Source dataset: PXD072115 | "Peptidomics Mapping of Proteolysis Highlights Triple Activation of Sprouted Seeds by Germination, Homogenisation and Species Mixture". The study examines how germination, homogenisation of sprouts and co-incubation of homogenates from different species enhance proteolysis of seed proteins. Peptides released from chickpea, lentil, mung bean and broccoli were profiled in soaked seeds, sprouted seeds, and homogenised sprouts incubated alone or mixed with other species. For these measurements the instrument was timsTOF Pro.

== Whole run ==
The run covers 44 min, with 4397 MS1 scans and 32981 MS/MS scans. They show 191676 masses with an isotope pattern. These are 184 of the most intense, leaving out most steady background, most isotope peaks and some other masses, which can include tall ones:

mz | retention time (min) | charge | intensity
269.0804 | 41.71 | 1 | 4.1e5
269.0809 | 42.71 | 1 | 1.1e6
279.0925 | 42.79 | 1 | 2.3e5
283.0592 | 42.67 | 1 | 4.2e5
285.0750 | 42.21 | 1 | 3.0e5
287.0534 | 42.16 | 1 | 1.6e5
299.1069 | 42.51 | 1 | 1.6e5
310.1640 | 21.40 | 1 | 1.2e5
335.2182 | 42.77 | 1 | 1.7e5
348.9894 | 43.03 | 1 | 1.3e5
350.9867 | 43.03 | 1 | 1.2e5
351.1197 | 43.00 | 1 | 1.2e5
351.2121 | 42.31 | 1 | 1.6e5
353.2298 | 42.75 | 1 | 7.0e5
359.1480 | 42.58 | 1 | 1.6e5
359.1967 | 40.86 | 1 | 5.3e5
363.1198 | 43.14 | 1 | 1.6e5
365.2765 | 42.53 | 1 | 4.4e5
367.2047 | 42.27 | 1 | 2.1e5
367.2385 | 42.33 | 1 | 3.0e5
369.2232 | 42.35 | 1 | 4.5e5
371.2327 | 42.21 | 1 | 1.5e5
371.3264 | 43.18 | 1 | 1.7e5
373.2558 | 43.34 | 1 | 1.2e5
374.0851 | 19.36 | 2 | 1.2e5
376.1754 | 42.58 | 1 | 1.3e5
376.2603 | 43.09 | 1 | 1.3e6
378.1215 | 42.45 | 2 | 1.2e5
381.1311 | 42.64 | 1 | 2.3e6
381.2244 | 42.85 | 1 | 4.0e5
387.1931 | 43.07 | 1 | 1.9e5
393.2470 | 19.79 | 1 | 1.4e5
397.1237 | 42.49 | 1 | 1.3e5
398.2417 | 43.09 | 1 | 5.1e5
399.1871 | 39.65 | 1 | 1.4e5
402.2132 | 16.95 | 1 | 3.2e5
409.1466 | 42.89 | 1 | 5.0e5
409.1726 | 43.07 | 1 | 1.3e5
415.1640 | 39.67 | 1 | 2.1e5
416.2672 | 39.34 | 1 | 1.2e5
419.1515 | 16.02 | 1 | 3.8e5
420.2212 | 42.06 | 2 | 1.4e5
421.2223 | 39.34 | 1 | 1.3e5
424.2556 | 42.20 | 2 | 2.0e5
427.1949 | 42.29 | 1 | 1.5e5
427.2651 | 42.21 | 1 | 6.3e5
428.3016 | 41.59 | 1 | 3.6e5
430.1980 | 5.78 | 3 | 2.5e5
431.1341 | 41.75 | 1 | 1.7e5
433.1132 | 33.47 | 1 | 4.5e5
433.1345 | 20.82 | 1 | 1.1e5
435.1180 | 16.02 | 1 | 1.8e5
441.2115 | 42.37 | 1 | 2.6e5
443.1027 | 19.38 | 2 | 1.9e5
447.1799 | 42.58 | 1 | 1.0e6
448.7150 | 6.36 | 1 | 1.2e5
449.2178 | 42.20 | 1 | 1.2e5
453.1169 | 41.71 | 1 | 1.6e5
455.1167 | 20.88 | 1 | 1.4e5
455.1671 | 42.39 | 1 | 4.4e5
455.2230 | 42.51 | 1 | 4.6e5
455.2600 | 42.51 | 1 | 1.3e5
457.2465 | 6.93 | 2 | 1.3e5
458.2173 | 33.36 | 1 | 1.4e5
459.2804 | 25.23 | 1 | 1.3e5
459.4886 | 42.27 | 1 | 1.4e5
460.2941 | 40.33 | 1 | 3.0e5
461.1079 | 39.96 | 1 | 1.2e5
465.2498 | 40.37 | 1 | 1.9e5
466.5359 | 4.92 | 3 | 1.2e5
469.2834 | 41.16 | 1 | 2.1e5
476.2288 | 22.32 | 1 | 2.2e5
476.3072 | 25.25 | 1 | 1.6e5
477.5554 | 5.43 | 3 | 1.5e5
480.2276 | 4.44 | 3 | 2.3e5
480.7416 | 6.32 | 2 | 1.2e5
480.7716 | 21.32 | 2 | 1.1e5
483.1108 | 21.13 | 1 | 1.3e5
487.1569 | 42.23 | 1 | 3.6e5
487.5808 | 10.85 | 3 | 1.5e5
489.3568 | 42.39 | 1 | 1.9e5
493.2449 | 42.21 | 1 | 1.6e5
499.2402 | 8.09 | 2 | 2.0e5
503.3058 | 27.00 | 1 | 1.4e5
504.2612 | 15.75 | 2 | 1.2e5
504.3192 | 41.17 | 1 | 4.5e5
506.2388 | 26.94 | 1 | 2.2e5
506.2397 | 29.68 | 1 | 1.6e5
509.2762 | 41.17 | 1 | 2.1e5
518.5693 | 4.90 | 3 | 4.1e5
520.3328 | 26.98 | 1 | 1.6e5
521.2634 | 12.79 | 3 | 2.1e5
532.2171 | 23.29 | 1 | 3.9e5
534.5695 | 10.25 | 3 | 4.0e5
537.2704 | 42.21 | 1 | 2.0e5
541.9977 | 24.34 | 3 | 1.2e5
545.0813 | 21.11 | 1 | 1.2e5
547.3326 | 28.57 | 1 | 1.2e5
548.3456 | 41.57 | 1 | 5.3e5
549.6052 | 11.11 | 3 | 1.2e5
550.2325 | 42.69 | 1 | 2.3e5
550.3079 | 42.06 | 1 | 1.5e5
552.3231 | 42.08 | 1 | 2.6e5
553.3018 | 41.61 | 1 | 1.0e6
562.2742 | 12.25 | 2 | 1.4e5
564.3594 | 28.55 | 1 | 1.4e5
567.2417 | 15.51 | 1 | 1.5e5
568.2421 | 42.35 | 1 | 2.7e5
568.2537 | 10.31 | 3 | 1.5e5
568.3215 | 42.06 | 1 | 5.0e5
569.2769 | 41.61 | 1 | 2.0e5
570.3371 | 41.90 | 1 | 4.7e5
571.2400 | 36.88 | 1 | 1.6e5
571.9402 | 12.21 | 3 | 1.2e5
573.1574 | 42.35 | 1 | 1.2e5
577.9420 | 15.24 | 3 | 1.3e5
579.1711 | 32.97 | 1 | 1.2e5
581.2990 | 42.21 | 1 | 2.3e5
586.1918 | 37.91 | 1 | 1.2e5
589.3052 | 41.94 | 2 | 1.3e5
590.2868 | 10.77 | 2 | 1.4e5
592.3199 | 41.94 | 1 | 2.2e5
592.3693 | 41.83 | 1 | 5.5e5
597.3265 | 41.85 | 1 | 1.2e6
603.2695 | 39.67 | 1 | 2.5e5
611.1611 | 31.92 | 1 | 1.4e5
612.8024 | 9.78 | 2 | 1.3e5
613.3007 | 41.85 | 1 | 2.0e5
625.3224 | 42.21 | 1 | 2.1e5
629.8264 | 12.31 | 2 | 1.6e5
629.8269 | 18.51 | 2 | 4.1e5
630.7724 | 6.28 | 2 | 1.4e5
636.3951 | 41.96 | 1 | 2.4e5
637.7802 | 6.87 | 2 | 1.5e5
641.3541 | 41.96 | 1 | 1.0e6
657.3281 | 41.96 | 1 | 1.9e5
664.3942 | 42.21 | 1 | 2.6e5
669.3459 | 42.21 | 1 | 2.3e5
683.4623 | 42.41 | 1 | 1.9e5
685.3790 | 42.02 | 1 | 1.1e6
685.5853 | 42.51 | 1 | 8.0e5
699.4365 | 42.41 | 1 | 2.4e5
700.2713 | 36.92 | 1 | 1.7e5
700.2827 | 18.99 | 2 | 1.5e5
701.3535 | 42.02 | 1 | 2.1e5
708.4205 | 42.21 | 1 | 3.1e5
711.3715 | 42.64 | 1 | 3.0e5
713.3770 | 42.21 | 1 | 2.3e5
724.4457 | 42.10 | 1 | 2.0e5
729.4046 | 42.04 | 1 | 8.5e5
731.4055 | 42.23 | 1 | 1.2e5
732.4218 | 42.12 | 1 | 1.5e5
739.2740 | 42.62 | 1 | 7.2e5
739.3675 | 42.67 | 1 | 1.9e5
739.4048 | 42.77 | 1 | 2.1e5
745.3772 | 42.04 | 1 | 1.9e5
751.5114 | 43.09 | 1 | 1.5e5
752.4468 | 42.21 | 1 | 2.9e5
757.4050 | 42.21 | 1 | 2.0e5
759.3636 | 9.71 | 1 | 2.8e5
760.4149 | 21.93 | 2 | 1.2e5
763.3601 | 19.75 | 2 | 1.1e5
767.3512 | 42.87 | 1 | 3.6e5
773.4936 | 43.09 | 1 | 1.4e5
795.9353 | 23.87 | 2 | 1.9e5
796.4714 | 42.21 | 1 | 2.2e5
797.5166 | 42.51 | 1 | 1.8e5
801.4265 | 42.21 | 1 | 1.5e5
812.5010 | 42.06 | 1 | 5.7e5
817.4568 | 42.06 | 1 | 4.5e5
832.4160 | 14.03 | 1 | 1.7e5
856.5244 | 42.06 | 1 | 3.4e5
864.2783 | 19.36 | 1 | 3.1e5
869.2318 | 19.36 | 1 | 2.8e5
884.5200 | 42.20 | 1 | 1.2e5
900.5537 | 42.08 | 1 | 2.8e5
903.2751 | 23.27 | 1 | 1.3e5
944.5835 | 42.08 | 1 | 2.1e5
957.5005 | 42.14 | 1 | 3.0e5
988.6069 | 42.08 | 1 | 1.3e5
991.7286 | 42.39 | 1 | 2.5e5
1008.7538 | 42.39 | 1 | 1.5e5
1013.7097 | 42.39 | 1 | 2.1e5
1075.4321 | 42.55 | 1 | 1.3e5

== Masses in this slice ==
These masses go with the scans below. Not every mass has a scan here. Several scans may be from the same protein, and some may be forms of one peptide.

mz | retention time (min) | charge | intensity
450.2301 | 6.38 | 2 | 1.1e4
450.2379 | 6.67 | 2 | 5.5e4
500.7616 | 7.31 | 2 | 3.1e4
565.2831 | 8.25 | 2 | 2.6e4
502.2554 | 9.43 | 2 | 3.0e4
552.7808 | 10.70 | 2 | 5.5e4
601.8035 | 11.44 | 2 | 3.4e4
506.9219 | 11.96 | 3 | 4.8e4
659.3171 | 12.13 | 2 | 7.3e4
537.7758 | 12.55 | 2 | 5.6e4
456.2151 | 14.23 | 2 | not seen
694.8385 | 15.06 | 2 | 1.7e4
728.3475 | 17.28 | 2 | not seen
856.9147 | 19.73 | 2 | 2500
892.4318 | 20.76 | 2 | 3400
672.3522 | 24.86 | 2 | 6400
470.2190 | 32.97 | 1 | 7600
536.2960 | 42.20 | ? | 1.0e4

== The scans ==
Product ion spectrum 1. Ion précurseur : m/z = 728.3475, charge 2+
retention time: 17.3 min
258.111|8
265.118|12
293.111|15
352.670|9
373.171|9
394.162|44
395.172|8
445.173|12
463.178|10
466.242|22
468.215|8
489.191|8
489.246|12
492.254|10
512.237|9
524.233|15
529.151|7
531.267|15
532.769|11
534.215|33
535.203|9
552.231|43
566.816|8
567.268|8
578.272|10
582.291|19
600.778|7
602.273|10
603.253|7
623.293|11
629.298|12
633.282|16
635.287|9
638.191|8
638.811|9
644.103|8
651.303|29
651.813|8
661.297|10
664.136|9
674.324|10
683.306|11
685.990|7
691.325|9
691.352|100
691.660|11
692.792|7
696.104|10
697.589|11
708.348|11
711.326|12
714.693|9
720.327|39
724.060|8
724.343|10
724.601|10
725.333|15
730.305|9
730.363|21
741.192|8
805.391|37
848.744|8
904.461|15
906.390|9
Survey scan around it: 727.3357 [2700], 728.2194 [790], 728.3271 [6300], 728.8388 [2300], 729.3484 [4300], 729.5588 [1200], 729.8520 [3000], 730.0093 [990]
Assignment: YETSAVNPQQRY
Match probability: 99%
Matched peaks:
466.242,y3
691.352,y5
805.391,y6
904.461,y7
582.291,y10 2+
293.111,b2
394.162,b3
552.231,b5
651.303,b6
674.324,y5-NH3
463.178,b4-H2O
534.215,b5-H2O
633.282,b6-H2O
629.298,b11-NH3 2+
265.118,a2
524.233,a5

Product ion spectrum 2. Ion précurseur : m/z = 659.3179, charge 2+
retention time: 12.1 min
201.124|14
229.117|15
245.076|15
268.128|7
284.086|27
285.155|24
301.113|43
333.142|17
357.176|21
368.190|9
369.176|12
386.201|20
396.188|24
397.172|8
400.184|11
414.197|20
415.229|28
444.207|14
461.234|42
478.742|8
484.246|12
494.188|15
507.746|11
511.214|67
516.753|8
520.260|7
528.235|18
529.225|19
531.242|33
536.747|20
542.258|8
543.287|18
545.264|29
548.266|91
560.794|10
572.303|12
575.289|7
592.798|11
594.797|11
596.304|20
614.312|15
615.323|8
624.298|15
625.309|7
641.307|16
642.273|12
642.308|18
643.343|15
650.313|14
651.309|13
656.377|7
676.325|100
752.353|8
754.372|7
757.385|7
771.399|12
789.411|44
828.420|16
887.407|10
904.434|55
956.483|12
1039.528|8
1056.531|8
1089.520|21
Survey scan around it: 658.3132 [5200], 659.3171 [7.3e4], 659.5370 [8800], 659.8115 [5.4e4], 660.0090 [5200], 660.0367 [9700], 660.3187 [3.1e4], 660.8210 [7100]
Assignment: EVGQDIQSKAQD
Match probability: 99%
Matched peaks:
333.142,y3
461.234,y4
548.266,y5
676.325,y6
789.411,y7
904.434,y8
516.753,y9 2+
1089.520,y10
545.264,y10 2+
594.797,y11 2+
229.117,b2
414.197,b4
529.225,b5
642.308,b6
1056.531,b10
592.798,b11 2+
245.076,y2-NH3
444.207,y4-NH3
531.242,y5-NH3
771.399,y7-H2O
386.201,y7-H2O 2+
887.407,y8-NH3
507.746,y9-H2O 2+
536.747,y10-NH3 2+
268.128,b3-H2O
396.188,b4-H2O
397.172,b4-NH3
511.214,b5-H2O
624.298,b6-H2O
752.353,b7-H2O
484.246,b9-H2O 2+
520.260,b10-NH3 2+
201.124,a2
614.312,a6
650.313,precursor-H2O 2+
285.155,VGQ internal
301.113,GQD internal
357.176,QDI internal
400.184,VGQD internal
415.229,QSKA internal

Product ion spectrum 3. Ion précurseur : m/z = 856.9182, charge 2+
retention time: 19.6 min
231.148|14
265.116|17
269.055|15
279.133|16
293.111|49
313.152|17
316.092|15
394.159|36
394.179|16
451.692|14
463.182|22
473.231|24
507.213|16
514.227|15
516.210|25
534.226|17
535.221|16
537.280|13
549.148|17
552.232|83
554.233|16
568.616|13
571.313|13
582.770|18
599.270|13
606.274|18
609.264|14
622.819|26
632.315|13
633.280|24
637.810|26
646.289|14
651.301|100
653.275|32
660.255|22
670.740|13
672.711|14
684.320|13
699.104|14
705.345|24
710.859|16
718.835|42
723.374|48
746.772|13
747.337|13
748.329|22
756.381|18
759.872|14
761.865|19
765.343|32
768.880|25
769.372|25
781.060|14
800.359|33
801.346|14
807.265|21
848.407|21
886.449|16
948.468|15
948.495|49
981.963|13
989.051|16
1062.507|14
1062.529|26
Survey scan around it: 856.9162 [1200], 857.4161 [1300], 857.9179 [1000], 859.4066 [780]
Against scan 1, the neutral mass is about 257.14 Da heavier. Shared peaks include that scan's b2, b3, b5 and b6. Shifted by that mass, divided by the ion's charge: scan 1's y3 to 723.374 (y6 here), y5 to 948.495 (y8 here), y6 to 1062.529 (y9 here), y10 2+ to 710.859 (y13 2+ here).
Assignment: YETSAVNPQQRYVTG
Match probability: 99%
Matched peaks:
723.374,y6
948.495,y8
1062.529,y9
710.859,y13 2+
293.111,b2
394.159,b3
552.232,b5
651.301,b6
765.343,b7
637.810,b11 2+
768.880,b13 2+
463.182,b4-H2O
534.226,b5-H2O
633.280,b6-H2O
747.337,b7-H2O
748.329,b7-NH3
759.872,b13-H2O 2+
265.116,a2
848.407,precursor-NH3 2+

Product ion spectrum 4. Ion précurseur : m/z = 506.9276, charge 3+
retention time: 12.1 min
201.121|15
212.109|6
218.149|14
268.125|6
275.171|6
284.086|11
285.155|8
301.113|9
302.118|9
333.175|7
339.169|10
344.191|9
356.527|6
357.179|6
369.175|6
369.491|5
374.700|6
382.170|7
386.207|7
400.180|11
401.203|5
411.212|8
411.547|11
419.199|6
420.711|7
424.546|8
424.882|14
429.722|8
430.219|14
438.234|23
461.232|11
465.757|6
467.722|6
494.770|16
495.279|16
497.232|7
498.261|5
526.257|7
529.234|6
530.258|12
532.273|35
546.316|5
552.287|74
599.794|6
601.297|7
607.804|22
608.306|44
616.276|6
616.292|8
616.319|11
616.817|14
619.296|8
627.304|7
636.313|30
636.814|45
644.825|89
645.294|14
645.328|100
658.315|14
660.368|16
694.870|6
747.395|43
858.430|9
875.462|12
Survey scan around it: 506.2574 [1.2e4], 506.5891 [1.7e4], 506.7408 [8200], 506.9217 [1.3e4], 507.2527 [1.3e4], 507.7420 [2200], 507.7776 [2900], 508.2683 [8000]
Assignment: EVGQDIQSKAQDAK with an M+2 precursor
Match probability: 99%
Matched peaks:
218.149,y2
333.175,y3
461.232,y4
532.273,y5
660.368,y6
747.395,y7
875.462,y8
438.234,y8 2+
494.770,y9 2+
552.287,y10 2+
616.319,y11 2+
411.212,y11 3+
644.825,y12 2+
430.219,y12 3+
529.234,b5
858.430,y8-NH3
429.722,y8-NH3 2+
607.804,y11-NH3 2+
636.313,y12-NH3 2+
268.125,b3-H2O
201.121,a2
285.155,VGQ internal
301.113,GQD internal
344.191,QSK internal
400.180,VGQD internal
411.547,y11 3+ isotope
608.306,y11-NH3 2+ isotope
616.817,y11 2+ isotope
636.814,y12-NH3 2+ isotope
645.328,y12 2+ isotope

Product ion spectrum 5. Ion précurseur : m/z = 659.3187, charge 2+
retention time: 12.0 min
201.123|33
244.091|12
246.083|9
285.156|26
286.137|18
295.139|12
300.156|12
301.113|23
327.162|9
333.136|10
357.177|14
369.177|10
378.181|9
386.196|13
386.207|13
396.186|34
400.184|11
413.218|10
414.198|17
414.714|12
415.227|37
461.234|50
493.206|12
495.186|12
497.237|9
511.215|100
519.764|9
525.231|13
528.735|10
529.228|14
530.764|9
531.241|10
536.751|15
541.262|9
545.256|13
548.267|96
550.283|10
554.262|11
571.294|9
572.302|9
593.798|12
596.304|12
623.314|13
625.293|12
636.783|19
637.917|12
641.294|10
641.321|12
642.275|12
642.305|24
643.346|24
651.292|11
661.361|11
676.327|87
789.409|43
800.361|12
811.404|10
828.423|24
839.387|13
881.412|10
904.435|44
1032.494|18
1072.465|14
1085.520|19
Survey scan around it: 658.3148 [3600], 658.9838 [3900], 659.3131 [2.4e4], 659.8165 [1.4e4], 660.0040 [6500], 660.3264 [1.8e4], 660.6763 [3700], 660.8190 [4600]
Same precursor as scan 2 and at about the same time. Shared peaks include scan 2's b6, y3, y4, y5, y6, y7, y8 and y10 2+.
Assignment: EVGQDIQSKAQD
Match probability: 99%
Matched peaks:
333.136,y3
461.234,y4
548.267,y5
676.327,y6
789.409,y7
904.435,y8
1032.494,y9
545.256,y10 2+
286.137,b3
414.198,b4
529.228,b5
642.305,b6
244.091,y2-H2O
531.241,y5-NH3
386.207,y7-H2O 2+
536.751,y10-NH3 2+
396.186,b4-H2O
511.215,b5-H2O
625.293,b6-NH3
839.387,b8-H2O
519.764,b10-H2O 2+
201.123,a2
285.156,VGQ internal
301.113,GQD internal
357.177,QDI internal
400.184,VGQD internal
415.227,QSKA internal

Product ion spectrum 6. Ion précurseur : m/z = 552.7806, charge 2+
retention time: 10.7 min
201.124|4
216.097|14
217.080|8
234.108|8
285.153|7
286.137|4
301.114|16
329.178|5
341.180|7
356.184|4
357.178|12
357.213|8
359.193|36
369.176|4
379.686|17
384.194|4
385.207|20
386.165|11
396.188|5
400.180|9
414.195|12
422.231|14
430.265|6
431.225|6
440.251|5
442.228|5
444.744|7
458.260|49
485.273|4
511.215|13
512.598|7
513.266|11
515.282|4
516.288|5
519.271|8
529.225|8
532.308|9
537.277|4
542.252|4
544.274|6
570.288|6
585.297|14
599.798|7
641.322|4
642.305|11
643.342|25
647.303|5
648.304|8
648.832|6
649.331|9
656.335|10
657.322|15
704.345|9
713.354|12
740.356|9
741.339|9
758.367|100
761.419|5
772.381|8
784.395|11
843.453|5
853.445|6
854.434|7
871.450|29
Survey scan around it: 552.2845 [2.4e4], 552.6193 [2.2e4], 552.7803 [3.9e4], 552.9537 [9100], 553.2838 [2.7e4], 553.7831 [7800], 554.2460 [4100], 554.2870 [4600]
Assignment: TKEVGQDIQS
Match probability: 99%
Matched peaks:
234.108,y2
647.303,y6
359.193,b3
458.260,b4
515.282,b5
643.342,b6
758.367,b7
379.686,b7 2+
871.450,b8
216.097,y2-H2O
217.080,y2-NH3
329.178,y3-H2O
341.180,b3-H2O
440.251,b4-H2O
740.356,b7-H2O
741.339,b7-NH3
853.445,b8-H2O
430.265,a4
843.453,a8
285.153,VGQ internal
286.137,EVG internal
301.114,GQD internal
357.178,QDI internal
357.213,KEV internal
400.180,VGQD internal
414.195,EVGQ internal

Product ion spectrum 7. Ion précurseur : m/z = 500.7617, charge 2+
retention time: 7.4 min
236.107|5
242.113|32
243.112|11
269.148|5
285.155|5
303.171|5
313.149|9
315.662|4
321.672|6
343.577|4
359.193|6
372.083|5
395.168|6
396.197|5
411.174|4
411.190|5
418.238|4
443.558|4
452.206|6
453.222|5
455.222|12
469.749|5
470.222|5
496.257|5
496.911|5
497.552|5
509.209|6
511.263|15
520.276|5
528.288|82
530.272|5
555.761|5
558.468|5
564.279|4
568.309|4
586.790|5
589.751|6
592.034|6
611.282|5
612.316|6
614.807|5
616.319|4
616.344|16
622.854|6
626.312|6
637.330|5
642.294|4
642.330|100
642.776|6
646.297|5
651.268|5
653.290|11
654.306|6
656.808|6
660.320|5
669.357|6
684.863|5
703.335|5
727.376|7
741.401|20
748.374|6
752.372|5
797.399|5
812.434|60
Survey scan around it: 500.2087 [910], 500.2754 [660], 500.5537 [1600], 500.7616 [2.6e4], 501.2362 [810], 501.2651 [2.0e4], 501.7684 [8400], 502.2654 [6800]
Assignment: TSAVNPQQR
Match probability: 99%
Matched peaks:
303.171,y2
528.288,y4
642.330,y5
321.672,y5 2+
741.401,y6
812.434,y7
359.193,b4
511.263,y4-NH3
242.113,b3-H2O
455.222,b5-H2O
285.155,AVN internal

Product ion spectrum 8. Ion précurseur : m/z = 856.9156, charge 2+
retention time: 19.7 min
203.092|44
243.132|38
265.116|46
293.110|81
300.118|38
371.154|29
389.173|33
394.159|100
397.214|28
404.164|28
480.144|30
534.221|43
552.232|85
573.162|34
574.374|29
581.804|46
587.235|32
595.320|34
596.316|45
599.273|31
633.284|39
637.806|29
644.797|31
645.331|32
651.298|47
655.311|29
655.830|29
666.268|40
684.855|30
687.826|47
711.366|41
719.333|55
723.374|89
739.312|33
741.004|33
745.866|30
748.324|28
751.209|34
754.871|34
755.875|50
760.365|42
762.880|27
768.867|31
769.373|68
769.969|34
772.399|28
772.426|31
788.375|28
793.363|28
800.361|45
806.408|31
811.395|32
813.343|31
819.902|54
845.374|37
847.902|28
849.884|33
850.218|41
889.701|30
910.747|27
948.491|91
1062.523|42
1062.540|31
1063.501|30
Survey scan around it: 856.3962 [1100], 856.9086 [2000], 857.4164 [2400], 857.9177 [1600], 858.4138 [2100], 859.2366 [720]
The same precursor as scan 3 and at about the same time. The peaks in common include scan 3's b3, b5, b6, b11 2+, b13 2+, y6, y8 and y9.
Assignment: YETSAVNPQQRYVTG
Match probability: 99%
Matched peaks:
595.320,y5
723.374,y6
948.491,y8
1062.540,y9
293.110,b2
394.159,b3
552.232,b5
651.298,b6
637.806,b11 2+
719.333,b12 2+
768.867,b13 2+
534.221,b5-H2O
633.284,b6-H2O
748.324,b7-NH3
845.374,b8-NH3
760.365,b13-NH3 2+
265.116,a2
847.902,precursor-H2O 2+

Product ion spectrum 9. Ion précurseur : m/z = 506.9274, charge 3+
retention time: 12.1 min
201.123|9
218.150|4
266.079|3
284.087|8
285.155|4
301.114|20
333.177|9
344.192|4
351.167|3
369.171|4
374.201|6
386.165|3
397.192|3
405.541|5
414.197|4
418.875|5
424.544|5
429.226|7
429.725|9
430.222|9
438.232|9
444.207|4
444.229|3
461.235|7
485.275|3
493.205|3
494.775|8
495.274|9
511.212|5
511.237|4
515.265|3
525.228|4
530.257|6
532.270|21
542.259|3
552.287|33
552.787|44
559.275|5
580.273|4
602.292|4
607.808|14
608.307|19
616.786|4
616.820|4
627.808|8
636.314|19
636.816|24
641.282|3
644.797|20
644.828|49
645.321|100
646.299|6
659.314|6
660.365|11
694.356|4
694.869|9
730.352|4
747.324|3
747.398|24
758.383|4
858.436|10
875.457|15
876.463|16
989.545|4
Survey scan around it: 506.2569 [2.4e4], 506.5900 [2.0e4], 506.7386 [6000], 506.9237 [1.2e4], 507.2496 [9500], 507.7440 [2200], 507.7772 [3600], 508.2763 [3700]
Assignment: EVGQDIQSKAQDAK with an M+2 precursor
Match probability: 99%
Matched peaks:
218.150,y2
333.177,y3
461.235,y4
532.270,y5
660.365,y6
747.398,y7
374.201,y7 2+
875.457,y8
438.232,y8 2+
494.775,y9 2+
552.287,y10 2+
644.828,y12 2+
430.222,y12 3+
694.356,y13 2+
414.197,b4
444.207,y4-NH3
858.436,y8-NH3
429.226,y8-H2O 2+
607.808,y11-NH3 2+
636.314,y12-NH3 2+
511.212,b5-H2O
201.123,a2
285.155,VGQ internal
301.114,GQD internal
344.192,QSK internal
386.165,AQDA internal
429.725,y8-H2O 2+ isotope
495.274,y9 2+ isotope
552.787,y10 2+ isotope
608.307,y11-NH3 2+ isotope
636.816,y12-NH3 2+ isotope
876.463,y8 isotope

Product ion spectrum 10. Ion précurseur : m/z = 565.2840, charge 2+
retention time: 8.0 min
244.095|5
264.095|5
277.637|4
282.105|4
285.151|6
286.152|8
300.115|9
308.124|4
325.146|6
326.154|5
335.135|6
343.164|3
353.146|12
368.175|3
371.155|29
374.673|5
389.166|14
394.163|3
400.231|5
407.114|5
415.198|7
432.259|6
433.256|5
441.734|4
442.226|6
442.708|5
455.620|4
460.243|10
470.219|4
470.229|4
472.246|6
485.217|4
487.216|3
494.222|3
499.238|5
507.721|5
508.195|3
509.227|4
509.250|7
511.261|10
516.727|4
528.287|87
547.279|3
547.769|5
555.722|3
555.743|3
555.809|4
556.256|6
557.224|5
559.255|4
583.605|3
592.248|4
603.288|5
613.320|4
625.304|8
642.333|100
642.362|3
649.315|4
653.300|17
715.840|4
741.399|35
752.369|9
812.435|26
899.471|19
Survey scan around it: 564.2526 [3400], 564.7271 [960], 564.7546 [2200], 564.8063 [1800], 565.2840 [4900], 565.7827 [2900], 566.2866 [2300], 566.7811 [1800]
Compared with scan 7, this peptide measures about 129.04 Da heavier. Recurring here: scan 7's y4, y5, y6 and y7.
Assignment: ETSAVNPQQR
Match probability: 99%
Matched peaks:
528.287,y4
642.333,y5
741.399,y6
812.435,y7
899.471,y8
389.166,b4
286.152,y2-NH3
511.261,y4-NH3
625.304,y5-NH3
300.115,b3-H2O
371.155,b4-H2O

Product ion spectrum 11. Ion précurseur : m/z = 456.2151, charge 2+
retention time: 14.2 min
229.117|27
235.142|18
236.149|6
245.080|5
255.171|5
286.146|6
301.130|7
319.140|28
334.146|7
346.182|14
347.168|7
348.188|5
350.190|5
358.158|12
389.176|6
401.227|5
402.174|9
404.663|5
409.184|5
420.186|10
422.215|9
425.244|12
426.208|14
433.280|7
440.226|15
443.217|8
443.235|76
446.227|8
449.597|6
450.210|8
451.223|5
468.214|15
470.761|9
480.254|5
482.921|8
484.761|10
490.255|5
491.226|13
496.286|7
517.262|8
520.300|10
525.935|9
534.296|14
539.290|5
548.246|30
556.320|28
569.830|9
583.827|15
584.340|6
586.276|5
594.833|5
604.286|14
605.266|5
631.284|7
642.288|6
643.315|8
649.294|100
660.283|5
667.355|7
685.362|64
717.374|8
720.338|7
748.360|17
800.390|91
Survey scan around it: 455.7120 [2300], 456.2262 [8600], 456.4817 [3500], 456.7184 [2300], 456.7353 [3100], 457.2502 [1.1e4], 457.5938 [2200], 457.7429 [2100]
Assignment: YVTGATHY
Match probability: 99%
Matched peaks:
319.140,y2
420.186,y3
491.226,y4
548.246,y5
649.294,y6
748.360,y7
301.130,y2-H2O
402.174,y3-H2O
631.284,y6-H2O
235.142,a2

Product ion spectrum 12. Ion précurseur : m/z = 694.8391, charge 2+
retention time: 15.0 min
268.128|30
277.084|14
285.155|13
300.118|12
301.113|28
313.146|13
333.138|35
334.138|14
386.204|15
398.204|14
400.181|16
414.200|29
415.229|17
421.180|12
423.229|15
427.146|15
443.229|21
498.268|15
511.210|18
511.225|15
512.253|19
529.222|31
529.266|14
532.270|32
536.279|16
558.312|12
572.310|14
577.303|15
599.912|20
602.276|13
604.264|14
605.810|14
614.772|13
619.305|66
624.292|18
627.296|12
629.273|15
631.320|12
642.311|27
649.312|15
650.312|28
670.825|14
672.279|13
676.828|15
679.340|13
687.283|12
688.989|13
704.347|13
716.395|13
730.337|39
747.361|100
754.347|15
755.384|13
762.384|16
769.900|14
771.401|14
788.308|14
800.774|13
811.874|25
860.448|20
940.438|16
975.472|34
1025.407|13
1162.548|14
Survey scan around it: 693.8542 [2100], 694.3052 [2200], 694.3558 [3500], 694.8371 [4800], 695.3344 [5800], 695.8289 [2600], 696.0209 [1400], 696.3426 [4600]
Against scan 5, this peptide measures about 71.04 Da heavier. The peaks in common include that scan's b4, b5 and b6. Moved by the same mass: that scan's y4 to 532.270 (y5 here), y5 to 619.305 (y6 here), y6 to 747.361 (y7 here), y7 to 860.448 (y8 here), y8 to 975.472 (y9 here).
Assignment: EVGQDIQSKAQDA
Match probability: 99%
Matched peaks:
333.138,y3
532.270,y5
619.305,y6
747.361,y7
860.448,y8
975.472,y9
414.200,b4
529.222,b5
642.311,b6
650.312,b12 2+
602.276,y6-NH3
730.337,y7-NH3
268.128,b3-H2O
511.210,b5-H2O
624.292,b6-H2O
386.204,a4
285.155,VGQ internal
301.113,GQD internal
400.181,VGQD internal
415.229,QSKA internal

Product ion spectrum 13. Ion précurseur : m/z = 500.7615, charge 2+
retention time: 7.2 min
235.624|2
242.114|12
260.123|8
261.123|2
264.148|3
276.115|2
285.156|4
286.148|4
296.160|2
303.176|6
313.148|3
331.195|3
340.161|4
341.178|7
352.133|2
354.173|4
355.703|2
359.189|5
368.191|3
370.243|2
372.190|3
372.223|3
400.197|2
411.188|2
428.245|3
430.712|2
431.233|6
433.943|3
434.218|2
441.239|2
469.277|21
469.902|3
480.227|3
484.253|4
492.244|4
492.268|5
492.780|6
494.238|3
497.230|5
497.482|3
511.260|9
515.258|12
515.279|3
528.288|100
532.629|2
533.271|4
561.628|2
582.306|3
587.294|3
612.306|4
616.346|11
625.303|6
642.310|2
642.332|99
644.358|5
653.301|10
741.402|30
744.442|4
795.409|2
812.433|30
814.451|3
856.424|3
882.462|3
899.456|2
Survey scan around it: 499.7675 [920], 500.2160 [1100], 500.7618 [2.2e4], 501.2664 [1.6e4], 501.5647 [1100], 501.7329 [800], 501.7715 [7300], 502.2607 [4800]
The same precursor as scan 7 and at about the same time. Shared peaks include that scan's b4, y2, y4, y5, y6 and y7.
Assignment: TSAVNPQQR
Match probability: 99%
Matched peaks:
303.176,y2
431.233,y3
528.288,y4
642.332,y5
741.402,y6
812.433,y7
899.456,y8
260.123,b3
359.189,b4
286.148,y2-NH3
511.260,y4-NH3
625.303,y5-NH3
795.409,y7-NH3
441.239,y8-H2O 2+
242.114,b3-H2O
341.178,b4-H2O
331.195,a4
492.244,precursor-NH3 2+
285.156,AVN internal
340.161,NPQ internal
354.173,PQQ internal

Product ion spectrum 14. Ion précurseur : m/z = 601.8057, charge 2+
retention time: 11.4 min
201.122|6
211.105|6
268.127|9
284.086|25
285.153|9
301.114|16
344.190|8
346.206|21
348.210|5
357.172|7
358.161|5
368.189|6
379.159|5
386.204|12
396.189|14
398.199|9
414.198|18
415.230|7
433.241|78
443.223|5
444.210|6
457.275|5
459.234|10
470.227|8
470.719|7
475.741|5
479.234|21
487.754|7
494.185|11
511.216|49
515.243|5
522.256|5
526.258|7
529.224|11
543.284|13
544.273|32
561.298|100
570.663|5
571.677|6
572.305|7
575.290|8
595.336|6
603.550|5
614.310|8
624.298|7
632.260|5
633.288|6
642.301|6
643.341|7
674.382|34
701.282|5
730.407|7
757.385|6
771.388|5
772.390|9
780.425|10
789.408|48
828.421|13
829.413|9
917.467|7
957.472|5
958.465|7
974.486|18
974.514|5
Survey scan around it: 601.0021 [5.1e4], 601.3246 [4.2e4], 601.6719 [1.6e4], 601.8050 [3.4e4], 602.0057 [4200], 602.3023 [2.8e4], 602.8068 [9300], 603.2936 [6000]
Against scan 2, this peptide measures about 115.02 Da lighter. The peaks in common include that scan's b4, b5 and b6. Moved by the same mass: that scan's y4 to 346.206 (y3 here), y5 to 433.241 (y4 here), y6 to 561.298 (y5 here), y7 to 674.382 (y6 here), y8 to 789.408 (y7 here).
Assignment: EVGQDIQSKAQ
Match probability: 99%
Matched peaks:
346.206,y3
433.241,y4
561.298,y5
674.382,y6
789.408,y7
917.467,y8
459.234,y8 2+
974.486,y9
487.754,y9 2+
414.198,b4
529.224,b5
642.301,b6
415.230,y4-H2O
543.284,y5-H2O
544.273,y5-NH3
772.390,y7-NH3
386.204,y7-H2O 2+
479.234,y9-NH3 2+
211.105,b2-H2O
268.127,b3-H2O
396.189,b4-H2O
511.216,b5-H2O
624.298,b6-H2O
201.122,a2
614.310,a6
285.153,VGQ internal
301.114,GQD internal
344.190,QSK internal
444.210,DIQS internal
457.275,IQSK internal

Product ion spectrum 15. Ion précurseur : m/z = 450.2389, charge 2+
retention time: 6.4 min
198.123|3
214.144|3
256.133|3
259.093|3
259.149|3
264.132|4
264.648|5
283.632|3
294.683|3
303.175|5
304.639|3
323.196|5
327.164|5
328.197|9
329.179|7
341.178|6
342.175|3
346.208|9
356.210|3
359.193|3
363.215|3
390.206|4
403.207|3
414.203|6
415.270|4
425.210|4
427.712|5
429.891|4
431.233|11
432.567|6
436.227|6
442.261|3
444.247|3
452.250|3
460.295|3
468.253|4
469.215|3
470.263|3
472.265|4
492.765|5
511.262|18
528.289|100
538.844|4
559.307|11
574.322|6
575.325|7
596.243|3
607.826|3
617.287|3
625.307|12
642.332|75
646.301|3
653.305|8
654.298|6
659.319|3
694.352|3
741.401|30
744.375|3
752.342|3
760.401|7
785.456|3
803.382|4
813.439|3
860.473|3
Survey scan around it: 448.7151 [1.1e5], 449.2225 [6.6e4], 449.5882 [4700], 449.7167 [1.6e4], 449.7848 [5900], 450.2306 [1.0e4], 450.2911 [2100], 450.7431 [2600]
Compared with scan 13, this peptide measures about 101.05 Da lighter. Recurring here: scan 13's y2, y3, y4, y5 and y6.
Assignment: SAVNPQQR
Match probability: 99%
Matched peaks:
303.175,y2
431.233,y3
528.289,y4
264.648,y4 2+
642.332,y5
741.401,y6
511.262,y4-NH3
256.133,y4-NH3 2+
625.307,y5-NH3

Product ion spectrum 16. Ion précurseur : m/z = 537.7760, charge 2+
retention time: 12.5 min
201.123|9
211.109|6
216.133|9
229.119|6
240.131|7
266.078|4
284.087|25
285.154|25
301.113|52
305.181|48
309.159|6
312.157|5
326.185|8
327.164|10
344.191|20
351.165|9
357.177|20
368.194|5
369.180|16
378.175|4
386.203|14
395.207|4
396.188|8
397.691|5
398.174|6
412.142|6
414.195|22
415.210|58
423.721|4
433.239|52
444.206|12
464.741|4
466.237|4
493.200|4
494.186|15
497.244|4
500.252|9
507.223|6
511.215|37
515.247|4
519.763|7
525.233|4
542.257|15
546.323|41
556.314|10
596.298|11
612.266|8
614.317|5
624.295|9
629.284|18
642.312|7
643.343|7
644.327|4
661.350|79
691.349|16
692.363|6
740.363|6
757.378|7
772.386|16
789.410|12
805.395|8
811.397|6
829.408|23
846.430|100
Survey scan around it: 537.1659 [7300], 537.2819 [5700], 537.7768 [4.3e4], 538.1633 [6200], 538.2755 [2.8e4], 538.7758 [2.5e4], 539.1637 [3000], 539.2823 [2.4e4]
Against scan 14, the neutral mass is about 128.06 Da lighter. Recurring here: that scan's b4 and b6. Shifted by that mass: that scan's y4 to 305.181 (y3 here), y5 to 433.239 (y4 here), y6 to 546.323 (y5 here), y7 to 661.350 (y6 here), y8 to 789.410 (y7 here).
Assignment: EVGQDIQSKA
Match probability: 99%
Matched peaks:
305.181,y3
433.239,y4
546.323,y5
661.350,y6
789.410,y7
395.207,y7 2+
846.430,y8
423.721,y8 2+
229.119,b2
414.195,b4
642.312,b6
643.343,y6-H2O
644.327,y6-NH3
772.386,y7-NH3
386.203,y7-H2O 2+
829.408,y8-NH3
415.210,y8-NH3 2+
464.741,y9-NH3 2+
211.109,b2-H2O
396.188,b4-H2O
511.215,b5-H2O
624.295,b6-H2O
201.123,a2
614.317,a6
216.133,SK internal
285.154,VGQ internal
301.113,GQD internal
344.191,QSK internal
357.177,QDI internal
444.206,DIQS internal

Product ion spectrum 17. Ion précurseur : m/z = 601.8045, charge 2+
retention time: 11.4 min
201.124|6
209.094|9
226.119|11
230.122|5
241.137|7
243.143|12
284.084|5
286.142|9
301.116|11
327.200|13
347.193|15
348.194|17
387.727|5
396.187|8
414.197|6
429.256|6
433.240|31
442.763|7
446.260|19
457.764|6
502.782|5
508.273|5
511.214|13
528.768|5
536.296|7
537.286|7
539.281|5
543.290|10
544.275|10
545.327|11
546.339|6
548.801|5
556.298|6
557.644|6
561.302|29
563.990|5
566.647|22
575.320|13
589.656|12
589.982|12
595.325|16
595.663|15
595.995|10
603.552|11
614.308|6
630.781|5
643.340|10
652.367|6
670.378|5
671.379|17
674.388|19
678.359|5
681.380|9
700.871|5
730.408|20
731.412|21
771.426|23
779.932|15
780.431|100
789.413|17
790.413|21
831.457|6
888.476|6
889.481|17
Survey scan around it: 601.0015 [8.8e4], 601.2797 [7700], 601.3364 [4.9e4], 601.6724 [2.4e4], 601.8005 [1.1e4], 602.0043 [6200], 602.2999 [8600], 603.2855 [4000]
The same precursor as scan 14 and at about the same time. Recurring here: scan 14's b4, y4, y5, y6 and y7.
Assignment: EVGQDIQSKAQ
Match probability: 99%
Matched peaks:
433.240,y4
561.302,y5
674.388,y6
789.413,y7
537.286,y10 2+
286.142,b3
414.197,b4
528.768,b10 2+
543.290,y5-H2O
544.275,y5-NH3
396.187,b4-H2O
511.214,b5-H2O
201.124,a2
301.116,GQD internal

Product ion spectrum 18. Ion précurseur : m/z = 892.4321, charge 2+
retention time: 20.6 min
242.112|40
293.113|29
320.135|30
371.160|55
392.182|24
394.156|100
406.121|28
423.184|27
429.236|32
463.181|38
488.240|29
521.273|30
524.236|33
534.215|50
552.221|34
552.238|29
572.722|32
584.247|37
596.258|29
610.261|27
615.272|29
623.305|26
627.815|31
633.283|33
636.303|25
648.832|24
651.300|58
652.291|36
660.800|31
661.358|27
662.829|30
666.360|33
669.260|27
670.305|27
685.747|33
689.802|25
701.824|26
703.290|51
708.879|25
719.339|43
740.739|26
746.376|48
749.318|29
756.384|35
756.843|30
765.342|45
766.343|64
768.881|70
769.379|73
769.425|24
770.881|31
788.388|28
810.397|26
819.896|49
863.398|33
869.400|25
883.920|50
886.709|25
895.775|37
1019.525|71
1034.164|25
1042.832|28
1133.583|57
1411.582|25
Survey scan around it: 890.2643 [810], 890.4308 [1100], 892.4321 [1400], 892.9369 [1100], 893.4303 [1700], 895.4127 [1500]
Relative to scan 3, this peptide measures about 71.03 Da heavier. The peaks in common include scan 3's b2, b3, b5, b6, b7 and b13 2+. Moved by the same mass, divided by the ion's charge: scan 3's y8 to 1019.525 (y9 here), y9 to 1133.583 (y10 here), y13 2+ to 746.376 (y14 2+ here).
Assignment: YETSAVNPQQRYVTGA
Match probability: 99%
Matched peaks:
666.360,y6
1019.525,y9
1133.583,y10
746.376,y14 2+
293.113,b2
394.156,b3
552.238,b5
651.300,b6
765.342,b7
719.339,b12 2+
768.881,b13 2+
463.181,b4-H2O
534.215,b5-H2O
633.283,b6-H2O
810.397,b14-H2O 2+
524.236,a5
623.305,a6
883.920,precursor-NH3 2+
769.379,b13 2+ isotope

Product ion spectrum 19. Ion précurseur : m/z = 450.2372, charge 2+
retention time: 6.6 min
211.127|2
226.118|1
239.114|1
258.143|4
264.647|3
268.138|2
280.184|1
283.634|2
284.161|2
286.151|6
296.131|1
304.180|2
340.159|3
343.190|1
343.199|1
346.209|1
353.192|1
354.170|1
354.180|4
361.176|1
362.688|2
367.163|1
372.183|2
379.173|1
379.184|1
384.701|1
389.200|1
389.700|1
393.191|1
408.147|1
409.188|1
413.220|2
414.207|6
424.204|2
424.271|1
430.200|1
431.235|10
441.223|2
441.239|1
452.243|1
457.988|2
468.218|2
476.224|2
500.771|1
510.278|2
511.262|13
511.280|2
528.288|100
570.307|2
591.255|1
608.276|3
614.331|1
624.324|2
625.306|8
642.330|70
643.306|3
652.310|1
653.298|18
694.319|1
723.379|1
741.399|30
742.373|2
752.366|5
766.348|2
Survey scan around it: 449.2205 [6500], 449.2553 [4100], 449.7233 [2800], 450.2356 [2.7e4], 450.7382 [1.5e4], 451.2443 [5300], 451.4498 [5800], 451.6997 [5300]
The same precursor as scan 15 and at about the same time. Shared peaks include that scan's y3, y4, y4 2+, y5 and y6.
Assignment: SAVNPQQR
Match probability: 99%
Matched peaks:
431.235,y3
528.288,y4
264.647,y4 2+
642.330,y5
741.399,y6
258.143,b3
372.183,b4
286.151,y2-NH3
414.207,y3-NH3
510.278,y4-H2O
511.262,y4-NH3
625.306,y5-NH3
362.688,y6-NH3 2+
354.180,b4-H2O
226.118,PQ internal
340.159,NPQ internal
468.218,NPQQ internal

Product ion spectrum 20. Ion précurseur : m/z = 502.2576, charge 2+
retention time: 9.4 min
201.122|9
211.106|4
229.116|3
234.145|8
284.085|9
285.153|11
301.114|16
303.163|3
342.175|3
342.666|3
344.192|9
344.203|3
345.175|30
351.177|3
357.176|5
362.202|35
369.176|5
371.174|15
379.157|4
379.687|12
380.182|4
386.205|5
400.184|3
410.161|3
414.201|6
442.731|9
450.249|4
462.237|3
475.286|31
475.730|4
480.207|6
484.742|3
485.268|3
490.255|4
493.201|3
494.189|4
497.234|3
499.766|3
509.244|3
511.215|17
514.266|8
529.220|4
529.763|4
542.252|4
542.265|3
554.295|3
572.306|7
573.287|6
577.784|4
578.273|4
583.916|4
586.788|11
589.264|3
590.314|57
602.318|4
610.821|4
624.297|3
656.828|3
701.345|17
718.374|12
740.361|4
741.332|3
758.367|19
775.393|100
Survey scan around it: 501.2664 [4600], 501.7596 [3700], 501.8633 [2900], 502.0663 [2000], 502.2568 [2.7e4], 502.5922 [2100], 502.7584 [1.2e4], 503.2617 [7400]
Against scan 16, this peptide measures about 71.04 Da lighter. Shared peaks include that scan's b2 and b4. Moved by the same mass: that scan's y3 to 234.145 (y2 here), y4 to 362.202 (y3 here), y5 to 475.286 (y4 here), y6 to 590.314 (y5 here), y7 to 718.374 (y6 here).
Assignment: EVGQDIQSK
Match probability: 99%
Matched peaks:
234.145,y2
362.202,y3
475.286,y4
590.314,y5
718.374,y6
775.393,y7
229.116,b2
414.201,b4
529.220,b5
344.192,y3-H2O
345.175,y3-NH3
572.306,y5-H2O
573.287,y5-NH3
701.345,y6-NH3
351.177,y6-NH3 2+
758.367,y7-NH3
379.687,y7-NH3 2+
211.106,b2-H2O
511.215,b5-H2O
624.297,b6-H2O
201.122,a2
386.205,a4
285.153,VGQ internal
301.114,GQD internal
357.176,QDI internal
400.184,VGQD internal

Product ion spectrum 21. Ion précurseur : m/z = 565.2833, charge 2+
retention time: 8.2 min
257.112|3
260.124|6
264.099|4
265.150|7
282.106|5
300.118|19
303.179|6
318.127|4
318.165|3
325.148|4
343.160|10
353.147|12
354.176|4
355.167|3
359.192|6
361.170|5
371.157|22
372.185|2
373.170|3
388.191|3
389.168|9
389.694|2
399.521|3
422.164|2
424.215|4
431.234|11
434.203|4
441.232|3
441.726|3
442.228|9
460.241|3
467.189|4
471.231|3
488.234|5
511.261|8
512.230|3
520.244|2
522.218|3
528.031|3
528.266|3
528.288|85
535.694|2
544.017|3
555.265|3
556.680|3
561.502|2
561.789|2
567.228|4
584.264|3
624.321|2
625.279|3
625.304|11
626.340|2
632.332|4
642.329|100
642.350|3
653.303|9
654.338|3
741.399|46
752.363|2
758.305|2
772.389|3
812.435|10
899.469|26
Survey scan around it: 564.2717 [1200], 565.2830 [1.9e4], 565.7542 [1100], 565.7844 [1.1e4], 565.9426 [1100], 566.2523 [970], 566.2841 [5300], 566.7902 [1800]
The same precursor as scan 10 and at about the same time. The peaks in common include scan 10's b4, y4, y5, y6, y7 and y8.
Assignment: ETSAVNPQQR
Match probability: 99%
Matched peaks:
303.179,y2
431.234,y3
528.288,y4
642.329,y5
741.399,y6
812.435,y7
899.469,y8
318.127,b3
389.168,b4
488.234,b5
511.261,y4-NH3
625.304,y5-NH3
441.232,y8-H2O 2+
441.726,y8-NH3 2+
300.118,b3-H2O
371.157,b4-H2O
584.264,b6-H2O
361.170,a4
460.241,a5
260.124,TSA internal
354.176,PQQ internal
359.192,TSAV internal
372.185,SAVN internal

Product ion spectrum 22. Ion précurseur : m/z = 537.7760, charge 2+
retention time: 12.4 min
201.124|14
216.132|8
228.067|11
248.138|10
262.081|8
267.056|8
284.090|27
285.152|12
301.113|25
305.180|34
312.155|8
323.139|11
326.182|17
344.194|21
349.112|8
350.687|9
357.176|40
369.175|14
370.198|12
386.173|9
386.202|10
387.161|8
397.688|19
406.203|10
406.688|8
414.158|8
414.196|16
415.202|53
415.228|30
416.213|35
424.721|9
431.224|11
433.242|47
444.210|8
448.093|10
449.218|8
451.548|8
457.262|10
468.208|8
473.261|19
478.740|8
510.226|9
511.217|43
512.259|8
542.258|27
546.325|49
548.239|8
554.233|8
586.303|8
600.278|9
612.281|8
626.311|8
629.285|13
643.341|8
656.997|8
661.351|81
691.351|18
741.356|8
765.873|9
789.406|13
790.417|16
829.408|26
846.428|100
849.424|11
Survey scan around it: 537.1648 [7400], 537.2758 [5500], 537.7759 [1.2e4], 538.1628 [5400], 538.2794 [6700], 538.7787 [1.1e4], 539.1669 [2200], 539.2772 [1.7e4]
The same precursor as scan 16 and at about the same time. The peaks in common include that scan's b4, y3, y4, y5, y6, y7 and y8.
Assignment: EVGQDIQSKA
Match probability: 99%
Matched peaks:
305.180,y3
433.242,y4
546.325,y5
661.351,y6
789.406,y7
846.428,y8
473.261,y9 2+
414.196,b4
415.228,y4-H2O
416.213,y4-NH3
643.341,y6-H2O
386.202,y7-H2O 2+
829.408,y8-NH3
415.202,y8-NH3 2+
511.217,b5-H2O
201.124,a2
216.132,SK internal
285.152,VGQ internal
301.113,GQD internal
326.182,QSK-H2O internal
344.194,QSK internal
357.176,QDI internal
444.210,DIQS internal

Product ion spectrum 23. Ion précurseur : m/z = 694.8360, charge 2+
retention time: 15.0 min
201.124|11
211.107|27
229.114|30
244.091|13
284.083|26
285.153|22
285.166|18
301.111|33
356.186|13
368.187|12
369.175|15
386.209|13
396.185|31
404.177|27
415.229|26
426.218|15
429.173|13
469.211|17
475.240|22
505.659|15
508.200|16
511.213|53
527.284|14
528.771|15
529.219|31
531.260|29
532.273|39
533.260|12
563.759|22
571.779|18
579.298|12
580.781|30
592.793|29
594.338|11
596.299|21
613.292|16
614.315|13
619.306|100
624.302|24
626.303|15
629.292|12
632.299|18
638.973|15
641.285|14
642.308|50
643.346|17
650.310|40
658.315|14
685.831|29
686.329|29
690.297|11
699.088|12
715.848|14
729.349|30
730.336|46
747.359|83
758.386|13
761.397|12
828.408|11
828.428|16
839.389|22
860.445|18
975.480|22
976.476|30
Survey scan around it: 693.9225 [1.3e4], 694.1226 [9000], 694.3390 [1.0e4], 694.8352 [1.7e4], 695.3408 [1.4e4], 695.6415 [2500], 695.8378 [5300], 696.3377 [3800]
The same precursor as scan 12 and at about the same time. The peaks in common include that scan's b5, b6, b12 2+, y5, y6, y7, y8 and y9.
Assignment: EVGQDIQSKAQDA
Match probability: 99%
Matched peaks:
404.177,y4
532.273,y5
619.306,y6
747.359,y7
860.445,y8
975.480,y9
580.781,y11 2+
229.114,b2
529.219,b5
642.308,b6
528.771,b10 2+
592.793,b11 2+
650.310,b12 2+
729.349,y7-H2O
730.336,y7-NH3
571.779,y11-H2O 2+
211.107,b2-H2O
396.185,b4-H2O
511.213,b5-H2O
624.302,b6-H2O
839.389,b8-H2O
201.124,a2
614.315,a6
685.831,precursor-H2O 2+
686.329,precursor-NH3 2+
244.091,QD internal
285.153,VGQ internal
415.229,QSKA internal

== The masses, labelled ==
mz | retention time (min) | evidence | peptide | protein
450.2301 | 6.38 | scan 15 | SAVNPQQR | P24 oleosin-like (A0A1S2XSP2)
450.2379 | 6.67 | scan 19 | SAVNPQQR | P24 oleosin-like (A0A1S2XSP2)
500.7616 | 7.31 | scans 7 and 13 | TSAVNPQQR | P24 oleosin-like (A0A1S2XSP2)
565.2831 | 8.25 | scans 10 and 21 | ETSAVNPQQR | P24 oleosin-like (A0A1S2XSP2)
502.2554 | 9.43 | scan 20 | EVGQDIQSK | P24 oleosin-like (A0A1S2XSP2)
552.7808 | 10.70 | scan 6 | TKEVGQDIQS | P24 oleosin-like (A0A1S2XSP2)
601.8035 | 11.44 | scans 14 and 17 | EVGQDIQSKAQ | P24 oleosin-like (A0A1S2XSP2)
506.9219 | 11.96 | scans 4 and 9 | EVGQDIQSKAQDAK with an M+2 precursor | P24 oleosin-like (A0A1S2XSP2)
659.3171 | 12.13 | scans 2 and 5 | EVGQDIQSKAQD | P24 oleosin-like (A0A1S2XSP2)
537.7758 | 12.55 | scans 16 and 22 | EVGQDIQSKA | P24 oleosin-like (A0A1S2XSP2)
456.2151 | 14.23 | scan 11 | YVTGATHY | P24 oleosin-like (A0A1S2XSP2)
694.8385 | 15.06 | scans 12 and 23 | EVGQDIQSKAQDA | P24 oleosin-like (A0A1S2XSP2)
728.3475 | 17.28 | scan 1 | YETSAVNPQQRY | P24 oleosin-like (A0A1S2XSP2)
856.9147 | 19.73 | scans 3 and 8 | YETSAVNPQQRYVTG | P24 oleosin-like (A0A1S2XSP2)
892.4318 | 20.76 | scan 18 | YETSAVNPQQRYVTGA | P24 oleosin-like (A0A1S2XSP2)
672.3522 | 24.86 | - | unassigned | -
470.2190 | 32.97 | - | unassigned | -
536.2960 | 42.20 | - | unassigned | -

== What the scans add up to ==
- Scans 1, 2, 3, 4, 5, 6, 7, 8, 9, 10, 11, 12, 13, 14, 15, 16, 17, 18, 19, 20, 21, 22 and 23: 14 peptides of P24 oleosin-like (LOC101492171, A0A1S2XSP2). These scans cover residues 28-46 and 170-185 of its 203 residues.